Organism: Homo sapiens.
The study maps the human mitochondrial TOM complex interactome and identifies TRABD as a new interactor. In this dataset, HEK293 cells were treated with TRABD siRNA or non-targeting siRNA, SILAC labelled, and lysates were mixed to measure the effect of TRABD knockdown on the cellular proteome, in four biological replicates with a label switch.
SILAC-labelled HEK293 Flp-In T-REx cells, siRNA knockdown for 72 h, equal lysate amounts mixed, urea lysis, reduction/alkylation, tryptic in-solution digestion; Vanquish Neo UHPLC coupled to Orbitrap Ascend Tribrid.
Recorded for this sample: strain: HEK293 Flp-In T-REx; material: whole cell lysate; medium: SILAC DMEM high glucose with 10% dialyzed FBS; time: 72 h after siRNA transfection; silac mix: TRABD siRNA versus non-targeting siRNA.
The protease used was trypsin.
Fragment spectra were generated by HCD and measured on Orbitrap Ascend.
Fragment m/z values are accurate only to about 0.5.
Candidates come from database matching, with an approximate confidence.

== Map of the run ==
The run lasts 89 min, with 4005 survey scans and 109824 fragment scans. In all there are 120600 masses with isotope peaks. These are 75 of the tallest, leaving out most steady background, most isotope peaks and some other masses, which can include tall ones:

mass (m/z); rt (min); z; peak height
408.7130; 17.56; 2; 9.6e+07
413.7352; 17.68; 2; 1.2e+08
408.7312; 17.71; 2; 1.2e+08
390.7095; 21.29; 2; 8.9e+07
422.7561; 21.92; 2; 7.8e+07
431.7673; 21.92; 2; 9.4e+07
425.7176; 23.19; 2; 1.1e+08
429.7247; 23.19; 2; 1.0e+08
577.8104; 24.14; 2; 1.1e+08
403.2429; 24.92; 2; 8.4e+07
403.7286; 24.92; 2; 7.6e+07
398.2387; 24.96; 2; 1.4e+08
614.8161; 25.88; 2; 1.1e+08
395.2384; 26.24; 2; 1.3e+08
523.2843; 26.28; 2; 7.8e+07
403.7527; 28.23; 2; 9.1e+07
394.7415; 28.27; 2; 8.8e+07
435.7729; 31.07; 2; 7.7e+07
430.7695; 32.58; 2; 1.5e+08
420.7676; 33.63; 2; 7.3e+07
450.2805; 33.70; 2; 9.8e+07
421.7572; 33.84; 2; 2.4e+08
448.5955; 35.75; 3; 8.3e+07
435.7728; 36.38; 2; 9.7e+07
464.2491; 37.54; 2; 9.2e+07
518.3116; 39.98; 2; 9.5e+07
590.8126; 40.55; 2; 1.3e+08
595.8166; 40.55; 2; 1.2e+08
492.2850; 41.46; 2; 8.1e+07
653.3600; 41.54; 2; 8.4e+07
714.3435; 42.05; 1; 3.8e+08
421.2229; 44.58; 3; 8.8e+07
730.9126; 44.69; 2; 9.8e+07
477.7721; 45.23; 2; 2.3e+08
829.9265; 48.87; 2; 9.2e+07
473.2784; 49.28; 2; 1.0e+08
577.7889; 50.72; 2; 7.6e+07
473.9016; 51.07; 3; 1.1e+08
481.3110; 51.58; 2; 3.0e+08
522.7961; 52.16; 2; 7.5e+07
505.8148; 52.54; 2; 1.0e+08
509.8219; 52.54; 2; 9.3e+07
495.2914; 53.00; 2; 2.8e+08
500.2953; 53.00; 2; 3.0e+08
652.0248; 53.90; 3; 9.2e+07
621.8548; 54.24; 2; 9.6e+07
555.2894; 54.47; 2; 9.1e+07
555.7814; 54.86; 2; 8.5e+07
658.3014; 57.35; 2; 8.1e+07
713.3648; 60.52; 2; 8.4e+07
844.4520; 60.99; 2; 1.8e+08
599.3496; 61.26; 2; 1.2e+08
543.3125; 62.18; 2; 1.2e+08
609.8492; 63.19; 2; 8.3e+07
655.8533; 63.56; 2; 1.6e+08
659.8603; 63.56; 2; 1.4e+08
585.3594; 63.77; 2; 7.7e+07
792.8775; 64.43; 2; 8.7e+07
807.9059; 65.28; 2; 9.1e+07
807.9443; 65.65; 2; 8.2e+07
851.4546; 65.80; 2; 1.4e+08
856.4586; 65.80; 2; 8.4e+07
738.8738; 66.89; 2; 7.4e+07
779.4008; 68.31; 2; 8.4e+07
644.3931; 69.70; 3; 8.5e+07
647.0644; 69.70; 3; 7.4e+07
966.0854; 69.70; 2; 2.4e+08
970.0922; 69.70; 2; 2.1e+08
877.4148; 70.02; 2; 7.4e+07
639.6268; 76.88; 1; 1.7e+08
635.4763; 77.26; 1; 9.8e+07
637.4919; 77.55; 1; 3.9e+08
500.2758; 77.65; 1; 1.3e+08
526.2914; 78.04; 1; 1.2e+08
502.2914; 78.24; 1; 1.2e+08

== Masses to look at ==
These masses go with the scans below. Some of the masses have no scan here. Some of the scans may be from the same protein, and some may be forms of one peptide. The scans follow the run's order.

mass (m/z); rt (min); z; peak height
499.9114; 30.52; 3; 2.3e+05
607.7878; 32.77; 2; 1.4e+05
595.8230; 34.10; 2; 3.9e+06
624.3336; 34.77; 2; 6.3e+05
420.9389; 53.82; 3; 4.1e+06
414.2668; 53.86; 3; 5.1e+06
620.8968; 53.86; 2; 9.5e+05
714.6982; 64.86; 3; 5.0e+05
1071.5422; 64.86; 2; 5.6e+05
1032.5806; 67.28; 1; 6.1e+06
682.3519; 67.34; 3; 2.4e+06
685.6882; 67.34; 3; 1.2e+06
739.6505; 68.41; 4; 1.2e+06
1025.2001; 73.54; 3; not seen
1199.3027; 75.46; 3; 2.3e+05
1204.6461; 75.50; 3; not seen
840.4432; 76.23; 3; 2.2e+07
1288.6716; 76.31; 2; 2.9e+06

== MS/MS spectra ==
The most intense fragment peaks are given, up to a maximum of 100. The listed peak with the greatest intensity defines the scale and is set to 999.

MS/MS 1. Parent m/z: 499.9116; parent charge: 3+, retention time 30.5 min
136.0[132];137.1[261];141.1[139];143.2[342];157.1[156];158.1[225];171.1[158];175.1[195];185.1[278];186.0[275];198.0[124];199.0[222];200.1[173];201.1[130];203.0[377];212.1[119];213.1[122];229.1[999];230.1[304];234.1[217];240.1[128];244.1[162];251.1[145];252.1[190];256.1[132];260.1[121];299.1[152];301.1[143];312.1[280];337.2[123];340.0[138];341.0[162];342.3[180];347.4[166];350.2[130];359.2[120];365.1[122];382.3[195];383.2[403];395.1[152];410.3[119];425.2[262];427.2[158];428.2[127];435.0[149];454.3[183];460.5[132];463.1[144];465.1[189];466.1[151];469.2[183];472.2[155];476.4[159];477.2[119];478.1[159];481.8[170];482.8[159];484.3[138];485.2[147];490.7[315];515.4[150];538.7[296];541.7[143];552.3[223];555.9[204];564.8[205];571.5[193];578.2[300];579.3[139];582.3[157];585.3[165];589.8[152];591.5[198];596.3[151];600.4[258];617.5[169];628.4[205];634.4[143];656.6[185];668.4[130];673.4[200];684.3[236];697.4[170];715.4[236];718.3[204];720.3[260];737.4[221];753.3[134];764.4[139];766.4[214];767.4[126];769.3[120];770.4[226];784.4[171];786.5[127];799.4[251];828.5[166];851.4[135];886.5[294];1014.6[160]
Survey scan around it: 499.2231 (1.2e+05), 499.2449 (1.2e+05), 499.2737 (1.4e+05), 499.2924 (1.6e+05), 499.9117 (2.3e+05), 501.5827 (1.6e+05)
Interpreted peaks: y7 886.5, y2 312.1, y3 425.2, y10 2+ 600.4, y6 799.4, y5 684.3, a2 or y1-NH3 158.1, y9 2+ 564.8, y1 175.1, b3 299.1, b5 484.3, b7 2+ 350.2
Match: NALANQSDC(+57.02)VLHR, probability 99%

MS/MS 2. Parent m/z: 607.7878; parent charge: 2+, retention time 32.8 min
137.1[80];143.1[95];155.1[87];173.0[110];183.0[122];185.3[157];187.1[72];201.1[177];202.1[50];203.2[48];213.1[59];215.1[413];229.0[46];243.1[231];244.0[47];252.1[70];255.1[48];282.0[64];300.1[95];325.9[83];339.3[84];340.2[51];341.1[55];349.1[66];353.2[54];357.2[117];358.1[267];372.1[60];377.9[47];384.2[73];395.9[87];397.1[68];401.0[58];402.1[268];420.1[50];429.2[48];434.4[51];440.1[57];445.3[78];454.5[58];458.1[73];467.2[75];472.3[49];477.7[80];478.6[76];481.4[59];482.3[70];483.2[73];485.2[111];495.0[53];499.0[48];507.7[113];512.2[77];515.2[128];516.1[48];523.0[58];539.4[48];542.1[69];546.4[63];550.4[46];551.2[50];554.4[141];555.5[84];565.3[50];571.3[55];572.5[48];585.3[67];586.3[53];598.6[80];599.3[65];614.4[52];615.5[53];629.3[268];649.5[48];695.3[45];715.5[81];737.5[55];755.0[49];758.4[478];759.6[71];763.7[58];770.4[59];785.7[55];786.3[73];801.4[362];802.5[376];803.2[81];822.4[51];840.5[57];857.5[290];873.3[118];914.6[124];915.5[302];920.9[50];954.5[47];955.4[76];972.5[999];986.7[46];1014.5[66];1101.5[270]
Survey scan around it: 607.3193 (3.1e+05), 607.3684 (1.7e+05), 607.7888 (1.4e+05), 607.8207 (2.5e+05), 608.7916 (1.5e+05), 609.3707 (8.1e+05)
Interpreted peaks: y8 972.5, y6 758.4, a2 215.1, y7 857.5, y9 1101.5, y3 402.1, y5 629.3, b3 358.1, b2 243.1, y1 185.3, y4 515.2, y8-NH3 955.4, y3-H2O 384.2, y4 M+1 516.1, y8-H2O 954.5
Match: LEDVENLGC(+57.02)R(+10.01), probability 99%

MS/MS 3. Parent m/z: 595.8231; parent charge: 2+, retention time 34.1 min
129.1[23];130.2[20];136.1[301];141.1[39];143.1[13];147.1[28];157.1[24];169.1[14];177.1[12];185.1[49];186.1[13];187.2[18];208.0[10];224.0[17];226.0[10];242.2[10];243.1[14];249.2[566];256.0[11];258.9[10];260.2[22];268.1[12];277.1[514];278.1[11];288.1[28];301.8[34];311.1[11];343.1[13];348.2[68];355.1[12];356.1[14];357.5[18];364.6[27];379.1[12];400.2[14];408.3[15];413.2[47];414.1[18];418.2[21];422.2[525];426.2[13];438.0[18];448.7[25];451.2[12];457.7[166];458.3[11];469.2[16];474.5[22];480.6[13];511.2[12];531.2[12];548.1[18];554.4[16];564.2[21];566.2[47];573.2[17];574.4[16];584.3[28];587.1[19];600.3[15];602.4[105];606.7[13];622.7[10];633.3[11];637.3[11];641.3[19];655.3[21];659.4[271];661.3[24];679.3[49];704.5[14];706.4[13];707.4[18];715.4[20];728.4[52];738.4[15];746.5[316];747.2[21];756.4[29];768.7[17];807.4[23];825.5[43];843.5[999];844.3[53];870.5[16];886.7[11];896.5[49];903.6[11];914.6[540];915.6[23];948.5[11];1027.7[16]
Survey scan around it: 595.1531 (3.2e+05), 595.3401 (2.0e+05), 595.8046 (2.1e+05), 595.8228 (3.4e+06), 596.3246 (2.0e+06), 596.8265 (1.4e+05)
Interpreted peaks: y9 843.5, a2 249.2, y10 914.6, y9 2+ 422.2, b2 277.1, y8 746.5, y7 659.4, y10 2+ 457.7, y6 602.4, b3 348.2, y9 M+1 844.3, y8-H2O 728.4, y10-H2O 896.5, y9-H2O 825.5, y6 2+ 301.8, b8-NH3 756.4, y1 147.1, y6-H2O 584.3, y10 M+1 915.6, y1-H2O 129.1, y2 260.2, y4 418.2
Match: YLAPSGPSGTLK, probability 99%

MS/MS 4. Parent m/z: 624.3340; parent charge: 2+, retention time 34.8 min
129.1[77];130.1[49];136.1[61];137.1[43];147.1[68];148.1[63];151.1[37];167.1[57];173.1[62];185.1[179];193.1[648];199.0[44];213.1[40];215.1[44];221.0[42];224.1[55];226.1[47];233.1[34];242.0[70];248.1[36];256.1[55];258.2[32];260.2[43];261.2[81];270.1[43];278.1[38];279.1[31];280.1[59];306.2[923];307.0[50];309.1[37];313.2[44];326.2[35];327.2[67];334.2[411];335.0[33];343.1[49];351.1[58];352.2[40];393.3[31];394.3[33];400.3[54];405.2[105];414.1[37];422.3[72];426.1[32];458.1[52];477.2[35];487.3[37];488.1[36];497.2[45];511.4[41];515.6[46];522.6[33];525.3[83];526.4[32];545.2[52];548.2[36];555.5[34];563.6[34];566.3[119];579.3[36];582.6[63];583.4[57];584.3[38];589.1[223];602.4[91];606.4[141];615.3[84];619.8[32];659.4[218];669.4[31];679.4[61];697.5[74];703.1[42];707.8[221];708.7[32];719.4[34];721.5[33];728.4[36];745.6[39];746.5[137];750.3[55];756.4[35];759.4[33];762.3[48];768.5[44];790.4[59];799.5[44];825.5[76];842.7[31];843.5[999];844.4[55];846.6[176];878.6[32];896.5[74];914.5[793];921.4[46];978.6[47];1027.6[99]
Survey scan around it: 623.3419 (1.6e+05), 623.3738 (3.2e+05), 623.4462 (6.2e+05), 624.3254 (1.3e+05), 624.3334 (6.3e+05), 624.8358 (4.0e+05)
Relative to scan 3, this peptide measures about 57.02 Da heavier. Recurring here: scan 3's y1, y2, y6, y7, y8, y9 and y10. Shifted by that mass: that scan's b2 to 334.2, b3 to 405.2.
Interpreted peaks: y9 843.5, a2 306.2, y10 914.5, a1 193.1, b2 334.2, b5 589.1, y7 659.4, y8 746.5, b3 405.2, y11 1027.6, y6 602.4, precursor-H2O 2+ 615.3, y1-H2O 129.1, y9-H2O 825.5, y10-H2O 896.5, y1 147.1, imm. Y 136.1, y9 M+1 844.4, y4-H2O 400.3, y2 260.2, b1 221.0, y5-H2O 487.3, y8-H2O 728.4
Match: (+57.02)-YLAPSGPSGTLK, probability 85%

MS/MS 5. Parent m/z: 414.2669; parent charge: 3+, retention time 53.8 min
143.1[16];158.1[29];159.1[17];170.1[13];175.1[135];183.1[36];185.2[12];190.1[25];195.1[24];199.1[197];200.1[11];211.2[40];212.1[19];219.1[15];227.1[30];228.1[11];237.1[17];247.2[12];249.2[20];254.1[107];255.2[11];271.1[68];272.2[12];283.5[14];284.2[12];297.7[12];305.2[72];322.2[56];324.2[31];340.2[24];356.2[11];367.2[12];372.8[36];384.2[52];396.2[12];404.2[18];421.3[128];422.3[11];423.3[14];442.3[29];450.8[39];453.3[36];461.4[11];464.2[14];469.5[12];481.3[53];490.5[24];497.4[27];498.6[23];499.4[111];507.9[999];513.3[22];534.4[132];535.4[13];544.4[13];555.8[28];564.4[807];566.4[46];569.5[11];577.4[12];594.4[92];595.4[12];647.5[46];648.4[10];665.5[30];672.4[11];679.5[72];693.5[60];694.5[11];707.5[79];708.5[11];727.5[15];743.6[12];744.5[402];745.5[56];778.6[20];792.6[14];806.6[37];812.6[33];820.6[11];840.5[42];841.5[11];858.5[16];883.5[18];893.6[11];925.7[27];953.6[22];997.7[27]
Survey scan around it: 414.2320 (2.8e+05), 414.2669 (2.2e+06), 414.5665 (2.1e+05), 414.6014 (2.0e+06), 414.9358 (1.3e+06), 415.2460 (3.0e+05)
Interpreted peaks: y8 2+ 507.9, y9 2+ 564.4, y6 744.5, a2 199.1, y1 175.1, y4 534.4, y3 421.3, b5 594.4, b6 707.5, y2-NH3 305.2, y6 M+1 745.5, y2 322.2, y5 647.5, y3 2+ 211.2, y7 2+ 450.8, y6 2+ 372.8, b2 227.1, y1-NH3 158.1, b4 497.4, y8-NH3 997.7, b4 2+ 249.2, y4 M+1 535.4, b5 M+1 595.4, b6 M+1 708.5, y3 M+1 422.3, y5 M+1 648.4
Match: LINRPIIVFR, probability 99%

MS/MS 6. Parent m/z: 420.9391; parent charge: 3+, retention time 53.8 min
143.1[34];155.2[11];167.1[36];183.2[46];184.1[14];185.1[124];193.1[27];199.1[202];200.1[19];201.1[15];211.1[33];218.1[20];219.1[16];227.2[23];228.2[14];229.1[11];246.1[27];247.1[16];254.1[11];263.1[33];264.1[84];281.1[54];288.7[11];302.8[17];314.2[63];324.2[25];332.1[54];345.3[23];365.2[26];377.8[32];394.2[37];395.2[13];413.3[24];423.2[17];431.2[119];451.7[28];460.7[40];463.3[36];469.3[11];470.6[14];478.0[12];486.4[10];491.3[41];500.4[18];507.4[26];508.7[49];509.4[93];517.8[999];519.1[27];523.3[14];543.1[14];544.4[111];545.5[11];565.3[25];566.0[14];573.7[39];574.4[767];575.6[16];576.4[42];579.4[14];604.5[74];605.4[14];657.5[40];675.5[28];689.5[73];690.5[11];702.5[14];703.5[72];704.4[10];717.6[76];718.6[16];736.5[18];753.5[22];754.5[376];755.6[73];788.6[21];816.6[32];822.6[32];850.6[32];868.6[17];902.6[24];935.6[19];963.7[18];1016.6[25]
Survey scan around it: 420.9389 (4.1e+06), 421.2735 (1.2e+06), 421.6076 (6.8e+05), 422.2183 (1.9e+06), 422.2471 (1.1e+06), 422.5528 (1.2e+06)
Compared with scan 5, the neutral mass is about 20.02 Da heavier. Shared peaks include scan 5's b2. Shifted by that mass, divided by the ion's charge: that scan's y7 2+ to 460.7, y8 2+ to 517.8, y9 2+ to 574.4.
Interpreted peaks: y8 2+ 517.8, y9 2+ 574.4, y6 754.5, a2 199.1, y1 185.1, y3 431.2, y4 544.4, b6 717.6, b5 604.5, y6 M+1 755.6, y2-H2O 314.2, y2 332.1, y7 2+ 460.7, y5 657.5, b4 507.4, b3-NH3 324.2, y3-H2O 413.3, b2 227.2, b6 M+1 718.6, b5 M+1 605.4, y4 M+1 545.5
Match: LINR(+10.01)PIIVFR(+10.01), probability 99%

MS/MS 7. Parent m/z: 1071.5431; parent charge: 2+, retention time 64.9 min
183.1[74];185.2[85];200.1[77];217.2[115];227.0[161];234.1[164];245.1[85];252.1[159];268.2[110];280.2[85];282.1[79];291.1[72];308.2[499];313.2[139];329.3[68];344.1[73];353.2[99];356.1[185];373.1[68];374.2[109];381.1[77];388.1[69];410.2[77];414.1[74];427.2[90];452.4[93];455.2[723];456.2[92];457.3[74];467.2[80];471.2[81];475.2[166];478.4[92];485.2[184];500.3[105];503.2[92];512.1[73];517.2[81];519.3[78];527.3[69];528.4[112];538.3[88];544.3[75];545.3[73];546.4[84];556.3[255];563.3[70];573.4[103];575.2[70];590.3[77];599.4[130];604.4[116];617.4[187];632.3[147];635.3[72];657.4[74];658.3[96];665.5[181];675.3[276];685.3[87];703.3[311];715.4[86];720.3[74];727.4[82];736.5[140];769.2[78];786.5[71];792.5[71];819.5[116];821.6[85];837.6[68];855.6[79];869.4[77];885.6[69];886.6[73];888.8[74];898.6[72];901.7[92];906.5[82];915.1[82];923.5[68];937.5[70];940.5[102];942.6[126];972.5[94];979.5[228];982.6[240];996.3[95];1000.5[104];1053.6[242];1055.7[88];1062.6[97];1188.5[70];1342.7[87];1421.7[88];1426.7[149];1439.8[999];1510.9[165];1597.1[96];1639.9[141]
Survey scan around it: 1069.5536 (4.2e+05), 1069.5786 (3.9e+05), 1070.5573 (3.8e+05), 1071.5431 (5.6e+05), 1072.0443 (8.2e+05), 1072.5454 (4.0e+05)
Interpreted peaks: y13 1439.8, b6 703.3, a6 675.3, b3-H2O 356.1, b4-H2O 485.2, a4 475.2, y14 1510.9, y2 252.1, b5 632.3, y15 1639.9, y8 942.6, a2 217.2, y9 2+ 528.4, b3 374.2, y4 500.3, y3 353.2, precursor-H2O 2+ 1062.6, b4 503.2, y9 1055.7, b6-H2O 685.3, y12 1342.7, b2 245.1, y6 727.4, y7 855.6, y9-H2O 2+ 519.3, b8-H2O 869.4, y7-H2O 837.6
Match: FPEEEAPSTVLSQNLFTPK(+8.01), probability 99%

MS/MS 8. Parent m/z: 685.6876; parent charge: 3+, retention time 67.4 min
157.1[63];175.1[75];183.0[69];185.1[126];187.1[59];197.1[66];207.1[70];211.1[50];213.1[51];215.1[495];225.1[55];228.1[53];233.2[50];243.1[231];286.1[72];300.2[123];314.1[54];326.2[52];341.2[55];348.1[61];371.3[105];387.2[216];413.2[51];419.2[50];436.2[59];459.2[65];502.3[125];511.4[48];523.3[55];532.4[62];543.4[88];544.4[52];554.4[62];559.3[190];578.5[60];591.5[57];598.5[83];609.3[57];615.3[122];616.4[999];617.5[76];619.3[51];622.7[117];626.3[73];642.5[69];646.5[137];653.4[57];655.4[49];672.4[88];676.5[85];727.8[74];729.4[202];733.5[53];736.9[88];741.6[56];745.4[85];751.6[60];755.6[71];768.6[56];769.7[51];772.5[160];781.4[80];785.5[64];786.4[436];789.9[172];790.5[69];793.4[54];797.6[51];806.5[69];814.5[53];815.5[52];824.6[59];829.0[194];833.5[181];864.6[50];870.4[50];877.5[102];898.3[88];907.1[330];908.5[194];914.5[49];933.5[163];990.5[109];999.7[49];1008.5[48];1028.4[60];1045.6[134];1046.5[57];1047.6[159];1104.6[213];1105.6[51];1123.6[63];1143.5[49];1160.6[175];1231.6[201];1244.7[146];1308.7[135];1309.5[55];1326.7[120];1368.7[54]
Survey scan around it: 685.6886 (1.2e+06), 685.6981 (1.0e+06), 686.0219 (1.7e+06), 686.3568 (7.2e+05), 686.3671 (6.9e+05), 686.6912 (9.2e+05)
Interpreted peaks: y6 or y12 2+ 616.4, a2 215.1, y8 786.4, y17 2+ 907.1, b2 243.1, y3 387.2, b10-H2O 1104.6, y7 729.4, y12 1231.6, y5 559.3, y16 2+ 833.5, y11 1160.6, y15 2+ 789.9, y9 933.5, y10 1047.6, b12-H2O 1308.7, y1 185.1, y4 502.3, b12 1326.7, b9-H2O 990.5, y2 286.1, b7-H2O 806.5, b4-H2O 459.2, y14 2+ 741.6, b12-H2O M+1 1309.5, b2-H2O 225.1, y13 1368.7, b9 1008.5
Match: ELFSPLHALNFGIGGDTTR(+10.01), probability 99%

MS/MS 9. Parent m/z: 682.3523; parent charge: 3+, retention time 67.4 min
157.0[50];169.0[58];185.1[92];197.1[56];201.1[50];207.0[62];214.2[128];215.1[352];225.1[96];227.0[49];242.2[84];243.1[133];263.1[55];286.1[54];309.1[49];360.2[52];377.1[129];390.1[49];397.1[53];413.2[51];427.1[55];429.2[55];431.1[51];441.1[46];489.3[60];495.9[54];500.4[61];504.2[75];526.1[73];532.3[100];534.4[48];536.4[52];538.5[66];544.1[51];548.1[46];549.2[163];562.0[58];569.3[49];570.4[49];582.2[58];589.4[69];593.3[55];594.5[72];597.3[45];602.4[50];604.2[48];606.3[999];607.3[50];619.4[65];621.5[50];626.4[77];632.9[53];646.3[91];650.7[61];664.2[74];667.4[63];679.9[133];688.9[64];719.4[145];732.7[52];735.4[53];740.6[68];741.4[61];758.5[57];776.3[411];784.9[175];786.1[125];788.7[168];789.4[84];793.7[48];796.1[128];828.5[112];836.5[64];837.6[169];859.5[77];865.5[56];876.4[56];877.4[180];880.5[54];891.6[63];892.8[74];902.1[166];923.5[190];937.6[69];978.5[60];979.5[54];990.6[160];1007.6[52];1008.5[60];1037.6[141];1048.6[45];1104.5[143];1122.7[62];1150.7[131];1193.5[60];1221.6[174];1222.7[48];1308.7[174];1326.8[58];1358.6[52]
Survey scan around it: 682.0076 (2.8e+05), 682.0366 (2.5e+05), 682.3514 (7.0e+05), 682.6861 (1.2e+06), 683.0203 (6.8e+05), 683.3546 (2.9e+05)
Compared with scan 8, the neutral mass is about 10.01 Da lighter. Shared peaks include that scan's b2, b9 and b12. Shifted by that mass: that scan's y3 to 377.1, y5 to 549.2, y7 to 719.4, y8 to 776.3, y9 to 923.5.
Interpreted peaks: y6 606.3, y8 776.3, a2 215.1, y9 923.5, b8-H2O 877.4, y15 2+ 784.9, y12 1221.6, b12-H2O 1308.7, y17 2+ 902.1, y5 549.2, b9-H2O 990.6, y7 719.4, b10-H2O 1104.5, y10 1037.6, b2 243.1, y13 2+ 679.9, y11 1150.7, y3 377.1, y16 2+ 828.5, y5-NH3 532.3, b2-H2O 225.1, b10 1122.7, b9 1008.5, b12 1326.8, y13 1358.6, y6 M+1 607.3, b3 390.1, y12 M+1 1222.7
Match: ELFSPLHALNFGIGGDTTR, probability 99%

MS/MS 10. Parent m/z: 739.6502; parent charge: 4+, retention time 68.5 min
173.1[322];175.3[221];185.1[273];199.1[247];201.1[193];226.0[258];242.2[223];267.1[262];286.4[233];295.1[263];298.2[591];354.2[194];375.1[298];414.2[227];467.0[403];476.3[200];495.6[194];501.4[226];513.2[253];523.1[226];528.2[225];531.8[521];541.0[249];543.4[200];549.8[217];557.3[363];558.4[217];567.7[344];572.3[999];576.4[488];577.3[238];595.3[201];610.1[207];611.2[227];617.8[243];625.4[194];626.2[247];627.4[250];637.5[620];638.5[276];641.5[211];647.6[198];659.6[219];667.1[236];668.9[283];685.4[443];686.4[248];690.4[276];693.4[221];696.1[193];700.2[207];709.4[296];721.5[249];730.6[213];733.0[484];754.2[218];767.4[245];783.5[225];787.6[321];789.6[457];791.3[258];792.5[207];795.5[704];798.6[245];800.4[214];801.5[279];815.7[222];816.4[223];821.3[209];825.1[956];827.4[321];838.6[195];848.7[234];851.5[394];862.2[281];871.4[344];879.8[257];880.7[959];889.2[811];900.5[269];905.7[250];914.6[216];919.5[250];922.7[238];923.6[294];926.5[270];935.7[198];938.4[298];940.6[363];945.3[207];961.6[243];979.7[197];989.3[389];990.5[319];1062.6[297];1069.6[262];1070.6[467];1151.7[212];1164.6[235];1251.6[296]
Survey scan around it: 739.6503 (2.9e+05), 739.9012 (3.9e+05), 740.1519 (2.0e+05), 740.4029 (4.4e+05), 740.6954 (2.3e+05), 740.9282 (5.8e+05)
Interpreted peaks: y15 2+ or b23 3+ 825.1, y16 2+ 889.2, b7 795.5, y2 298.2, y13 2+ 733.0, y14 2+ 789.6, y18 2+ 989.3, y8 940.6, a2 173.1, y7 827.4, b10-H2O 1062.6, y1 185.1, b10 2+ 541.0, b9-H2O 961.6, y10 1164.6, b5 595.3, b9 979.7, b2 201.1
Match: LSK(+8.01)EETVLATVQALQTASHLSQQADLR(+10.01), probability 99%

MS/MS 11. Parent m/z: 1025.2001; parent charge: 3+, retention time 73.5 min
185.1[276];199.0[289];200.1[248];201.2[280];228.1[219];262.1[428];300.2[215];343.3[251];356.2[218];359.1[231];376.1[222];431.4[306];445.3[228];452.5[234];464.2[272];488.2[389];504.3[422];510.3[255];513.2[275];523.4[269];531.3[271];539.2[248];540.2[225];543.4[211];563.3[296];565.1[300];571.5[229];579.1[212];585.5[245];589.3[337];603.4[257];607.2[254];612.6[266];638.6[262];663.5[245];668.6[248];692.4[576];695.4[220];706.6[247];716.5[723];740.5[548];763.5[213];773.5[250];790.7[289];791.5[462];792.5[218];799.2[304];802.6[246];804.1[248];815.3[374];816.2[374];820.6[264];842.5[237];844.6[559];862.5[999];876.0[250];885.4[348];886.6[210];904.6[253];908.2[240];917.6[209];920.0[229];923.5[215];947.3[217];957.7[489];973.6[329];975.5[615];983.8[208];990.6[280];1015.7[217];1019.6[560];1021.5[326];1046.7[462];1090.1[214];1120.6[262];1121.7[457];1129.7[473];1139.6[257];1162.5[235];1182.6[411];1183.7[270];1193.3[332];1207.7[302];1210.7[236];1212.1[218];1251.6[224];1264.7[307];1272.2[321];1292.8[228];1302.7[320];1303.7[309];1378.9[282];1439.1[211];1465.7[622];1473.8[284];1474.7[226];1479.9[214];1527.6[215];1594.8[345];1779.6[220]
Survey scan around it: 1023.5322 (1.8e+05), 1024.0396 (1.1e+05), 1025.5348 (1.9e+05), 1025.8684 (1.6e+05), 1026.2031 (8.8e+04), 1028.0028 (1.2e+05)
Interpreted peaks: b8 862.5, y6 716.5, y13 1465.7, b9 975.5, b6 692.4, precursor-H2O 3+ 1019.6, y7 844.6, b14 2+ 740.5, y8 957.7, b11-H2O 1129.7, b10 1046.7, b7 791.5, y2 262.1, y4 504.3, b9 2+ 488.2, y14 1594.8, y11 1264.7, y10 1207.7, b5 563.3, b2 199.0, y12 1378.9, b4 464.2, y9 1120.6, y5 603.4, b7-H2O 773.5, b7 M+1 792.5, b14 1479.9, a7 763.5
Match: VVH(+57.02)AVEVALATFNAESNGSYLQLVEISR, probability 65% or (+57.02)-VVHAVEVALATFNAESNGSYLQLVEISR, probability 10%
The site of the modification is ambiguous.

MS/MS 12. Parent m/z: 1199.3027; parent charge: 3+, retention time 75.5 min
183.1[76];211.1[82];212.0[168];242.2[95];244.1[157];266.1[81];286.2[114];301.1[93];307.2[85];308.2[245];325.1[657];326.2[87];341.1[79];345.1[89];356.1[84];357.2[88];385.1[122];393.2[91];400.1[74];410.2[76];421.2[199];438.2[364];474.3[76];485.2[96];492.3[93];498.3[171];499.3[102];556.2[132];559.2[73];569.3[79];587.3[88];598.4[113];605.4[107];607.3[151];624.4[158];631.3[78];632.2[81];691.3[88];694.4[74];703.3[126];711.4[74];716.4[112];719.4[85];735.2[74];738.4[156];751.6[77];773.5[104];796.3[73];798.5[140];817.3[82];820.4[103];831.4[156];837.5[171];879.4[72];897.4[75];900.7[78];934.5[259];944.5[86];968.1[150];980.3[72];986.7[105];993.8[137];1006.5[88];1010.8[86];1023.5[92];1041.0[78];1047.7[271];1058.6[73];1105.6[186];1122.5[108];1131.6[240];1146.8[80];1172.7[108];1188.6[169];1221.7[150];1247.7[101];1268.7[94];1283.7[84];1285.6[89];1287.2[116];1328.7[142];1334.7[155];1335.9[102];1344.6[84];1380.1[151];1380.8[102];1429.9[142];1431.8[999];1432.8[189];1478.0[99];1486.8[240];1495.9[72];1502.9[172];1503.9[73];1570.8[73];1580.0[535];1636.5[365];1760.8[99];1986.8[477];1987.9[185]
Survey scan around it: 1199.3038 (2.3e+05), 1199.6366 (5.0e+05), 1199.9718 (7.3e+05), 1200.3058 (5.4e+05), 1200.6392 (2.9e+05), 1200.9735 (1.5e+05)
Interpreted peaks: y13 1431.8, b3 325.1, y28 2+ 1580.0, y18 1986.8, y29 2+ 1636.5, b4 438.2, y9 or b18 2+ 1047.7, y8 934.5, b3-NH3 308.2, y20 2+ or b20 2+ 1131.6, y27 2+ 1486.8, b4-NH3 421.2, y13 M+1 1432.8, b10-NH3 1105.6, y18 M+1 1987.9, y14 1502.9, b7 837.5, y21 2+ 1188.6, b2 212.0, b5 624.4, y2 244.1, b6 738.4, y12 or b12 1334.7, y25 2+ 1380.1, b5-NH3 607.3, b11 1221.7, y26 2+ 1429.9, y23 2+ 1287.2, y13 2+ 716.4, y5 605.4, b7-NH3 820.4, y11 1247.7, y16 1760.8, y27-H2O 2+ 1478.0, y4 492.3, b9 1023.5, y3 345.1, y5-H2O 587.3, b9-NH3 1006.5, y6 719.4, b3-H2O 307.2, y24 2+ 1344.6, y10 1146.8, a4 410.2, y4-H2O 474.3, y19-H2O 2+ 1058.6, y14 M+1 1503.9, y28-H2O 2+ 1570.8
Match: NPILWNVADVVIKFPEEEAPSTVLSQNLFTPK, probability 99%

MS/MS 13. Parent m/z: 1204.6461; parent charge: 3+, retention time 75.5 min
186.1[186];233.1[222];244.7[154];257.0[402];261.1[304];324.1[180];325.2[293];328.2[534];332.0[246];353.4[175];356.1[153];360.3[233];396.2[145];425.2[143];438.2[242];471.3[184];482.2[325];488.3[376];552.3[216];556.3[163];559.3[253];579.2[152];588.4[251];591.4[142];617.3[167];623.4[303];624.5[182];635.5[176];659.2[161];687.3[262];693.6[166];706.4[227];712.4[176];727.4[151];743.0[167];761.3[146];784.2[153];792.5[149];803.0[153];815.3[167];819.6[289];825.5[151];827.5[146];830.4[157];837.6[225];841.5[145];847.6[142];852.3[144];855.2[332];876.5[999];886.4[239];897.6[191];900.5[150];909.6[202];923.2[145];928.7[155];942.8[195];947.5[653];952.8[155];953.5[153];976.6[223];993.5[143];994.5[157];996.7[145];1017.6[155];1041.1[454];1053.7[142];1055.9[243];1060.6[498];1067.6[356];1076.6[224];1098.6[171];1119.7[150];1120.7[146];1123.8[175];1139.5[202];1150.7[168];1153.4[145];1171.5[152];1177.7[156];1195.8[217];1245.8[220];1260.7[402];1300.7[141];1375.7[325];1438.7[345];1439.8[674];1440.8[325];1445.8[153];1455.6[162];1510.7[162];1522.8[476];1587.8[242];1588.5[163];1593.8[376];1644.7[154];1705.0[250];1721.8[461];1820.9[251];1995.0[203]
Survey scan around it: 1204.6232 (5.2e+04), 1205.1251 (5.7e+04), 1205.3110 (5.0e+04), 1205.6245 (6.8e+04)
Relative to scan 12, the neutral mass is about 16.03 Da heavier. The peaks in common include that scan's b3 and b4. Moved by the same mass, divided by the ion's charge: that scan's y28 2+ to 1587.8, y29 2+ to 1644.7.
Interpreted peaks: y13 1439.8, y7 855.2, y13 M+1 1440.8, b3 325.2, b4 438.2, y28 2+ 1587.8, b7 or y7-H2O 837.6, y22 2+ 1245.8, y18 1995.0, y20 2+ 1139.5, y8 942.8, y3 353.4, y14 1510.7, y29 2+ 1644.7, y6 727.4
Match: NPILWNVADVVIK(+8.01)FPEEEAPSTVLSQNLFTPK(+8.01), probability 85%

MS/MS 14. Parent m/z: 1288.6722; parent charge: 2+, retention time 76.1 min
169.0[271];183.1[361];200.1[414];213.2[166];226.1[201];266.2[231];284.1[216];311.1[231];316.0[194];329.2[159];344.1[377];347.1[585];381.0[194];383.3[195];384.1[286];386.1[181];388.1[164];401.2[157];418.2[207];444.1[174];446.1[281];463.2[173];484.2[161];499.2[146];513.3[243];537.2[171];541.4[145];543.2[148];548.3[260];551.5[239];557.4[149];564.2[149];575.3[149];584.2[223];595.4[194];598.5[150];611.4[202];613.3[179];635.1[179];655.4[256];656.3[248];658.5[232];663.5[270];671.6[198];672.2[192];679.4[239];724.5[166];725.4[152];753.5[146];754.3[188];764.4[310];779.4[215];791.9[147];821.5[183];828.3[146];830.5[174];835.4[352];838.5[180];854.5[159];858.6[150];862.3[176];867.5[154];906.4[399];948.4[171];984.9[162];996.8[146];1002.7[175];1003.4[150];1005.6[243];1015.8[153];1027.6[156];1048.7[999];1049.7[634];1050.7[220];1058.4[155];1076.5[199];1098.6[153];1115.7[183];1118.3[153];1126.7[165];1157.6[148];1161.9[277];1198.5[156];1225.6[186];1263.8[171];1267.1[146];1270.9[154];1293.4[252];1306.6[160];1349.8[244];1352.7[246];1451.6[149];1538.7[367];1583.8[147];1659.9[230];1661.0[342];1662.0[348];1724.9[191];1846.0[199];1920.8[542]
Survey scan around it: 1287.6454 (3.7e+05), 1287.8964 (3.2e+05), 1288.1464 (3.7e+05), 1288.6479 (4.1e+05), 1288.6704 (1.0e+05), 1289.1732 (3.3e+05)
Interpreted peaks: none
Match: no peptide assigned

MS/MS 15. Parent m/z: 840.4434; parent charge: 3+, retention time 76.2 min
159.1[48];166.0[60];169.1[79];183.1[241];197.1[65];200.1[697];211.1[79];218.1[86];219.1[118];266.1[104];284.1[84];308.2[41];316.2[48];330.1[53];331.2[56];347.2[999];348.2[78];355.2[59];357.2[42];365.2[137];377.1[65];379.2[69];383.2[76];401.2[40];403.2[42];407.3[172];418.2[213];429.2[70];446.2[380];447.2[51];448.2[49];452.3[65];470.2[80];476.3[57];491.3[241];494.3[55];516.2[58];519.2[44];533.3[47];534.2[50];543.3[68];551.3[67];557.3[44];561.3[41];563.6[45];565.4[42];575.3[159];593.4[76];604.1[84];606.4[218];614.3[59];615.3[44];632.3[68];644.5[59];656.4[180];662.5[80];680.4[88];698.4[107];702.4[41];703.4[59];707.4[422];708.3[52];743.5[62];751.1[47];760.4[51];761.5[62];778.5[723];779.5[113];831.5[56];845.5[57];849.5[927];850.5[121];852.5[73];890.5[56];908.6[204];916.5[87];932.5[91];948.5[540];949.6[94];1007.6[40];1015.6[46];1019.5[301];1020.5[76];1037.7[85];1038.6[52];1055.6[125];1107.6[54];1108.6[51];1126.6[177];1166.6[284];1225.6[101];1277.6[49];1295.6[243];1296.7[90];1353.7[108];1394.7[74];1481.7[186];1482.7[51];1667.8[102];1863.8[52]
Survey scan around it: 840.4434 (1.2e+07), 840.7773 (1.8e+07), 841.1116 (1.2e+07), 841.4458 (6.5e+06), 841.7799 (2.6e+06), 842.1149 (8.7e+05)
Interpreted peaks: b3 347.2, y8 849.5, y7 778.5, b2 200.1, y9 948.5, y6 707.4, b4 446.2, y10 1019.5, y11 1166.6, y12 1295.6, y4 491.3, b2-NH3 183.1, y5 606.4, a4 418.2, y14 1481.7, b6 656.4, y8 M+1 850.5, y7 M+1 779.5, b13 1353.7, y16 1667.8, y9 M+1 949.6, y18 2+ 932.5, y12 M+1 1296.7, y2 218.1, y20 2+ 1037.7, b12-H2O 2+ 604.1, y13 1394.7, b8 852.5, b4-NH3 429.2, b5 543.3, y3 331.2, y8-H2O 831.5, b11-H2O 1107.6, b3-NH3 330.1, y6 M+1 708.3, y7-H2O 760.4, y14 M+1 1482.7, b4 M+1 447.2, y12-H2O 1277.6, b14 2+ 751.1
Match: AQFVPLPVSVSVEFAVAATDC(+57.02)IAK, probability 99%

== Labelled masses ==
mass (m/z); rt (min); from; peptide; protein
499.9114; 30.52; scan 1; NALANQSDC(+57.02)VLHR; ANAPC7
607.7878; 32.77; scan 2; LEDVENLGC(+57.02)R(+10.01); ANAPC7
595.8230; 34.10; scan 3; YLAPSGPSGTLK; FSCN1
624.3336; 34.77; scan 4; (+57.02)-YLAPSGPSGTLK; FSCN1
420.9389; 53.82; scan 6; LINR(+10.01)PIIVFR(+10.01); FSCN1
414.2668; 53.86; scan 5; LINRPIIVFR; FSCN1
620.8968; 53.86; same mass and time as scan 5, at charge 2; LINRPIIVFR; FSCN1
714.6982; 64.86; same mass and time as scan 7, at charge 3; FPEEEAPSTVLSQNLFTPK(+8.01); RPN2
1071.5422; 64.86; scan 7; FPEEEAPSTVLSQNLFTPK(+8.01); RPN2
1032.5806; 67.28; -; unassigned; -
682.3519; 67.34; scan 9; ELFSPLHALNFGIGGDTTR; PAFAH1B2
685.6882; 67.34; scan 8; ELFSPLHALNFGIGGDTTR(+10.01); PAFAH1B2
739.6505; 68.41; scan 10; LSK(+8.01)EETVLATVQALQTASHLSQQADLR(+10.01); RPN2
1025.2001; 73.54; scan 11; VVH(+57.02)AVEVALATFNAESNGSYLQLVEISR (uncertain); AHSG of Bos taurus, a contaminant, if the peptide is right
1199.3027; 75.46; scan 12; NPILWNVADVVIKFPEEEAPSTVLSQNLFTPK; RPN2
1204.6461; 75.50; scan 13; NPILWNVADVVIK(+8.01)FPEEEAPSTVLSQNLFTPK(+8.01); RPN2
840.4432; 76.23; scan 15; AQFVPLPVSVSVEFAVAATDC(+57.02)IAK; AHSG of Bos taurus, a contaminant
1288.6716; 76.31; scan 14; unassigned; -

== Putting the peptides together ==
- Scans 1 and 2: 2 peptides of Anaphase-promoting complex subunit 7 (ANAPC7, Q9UJX3). These scans cover residues 287-296 and 467-479 of its 565 residues.
- Scans 3, 4, 5 and 6: 2 peptides of Fascin (FSCN1, Q16658). These scans cover residues 230-241 and 380-389 of its 493 residues.
- Scans 7, 10, 12 and 13: 3 peptides of Dolichyl-diphosphooligosaccharide--protein glycosyltransferase subunit 2 (RPN2, P04844). These scans cover residues 152-178 and 492-523 of its 631 residues.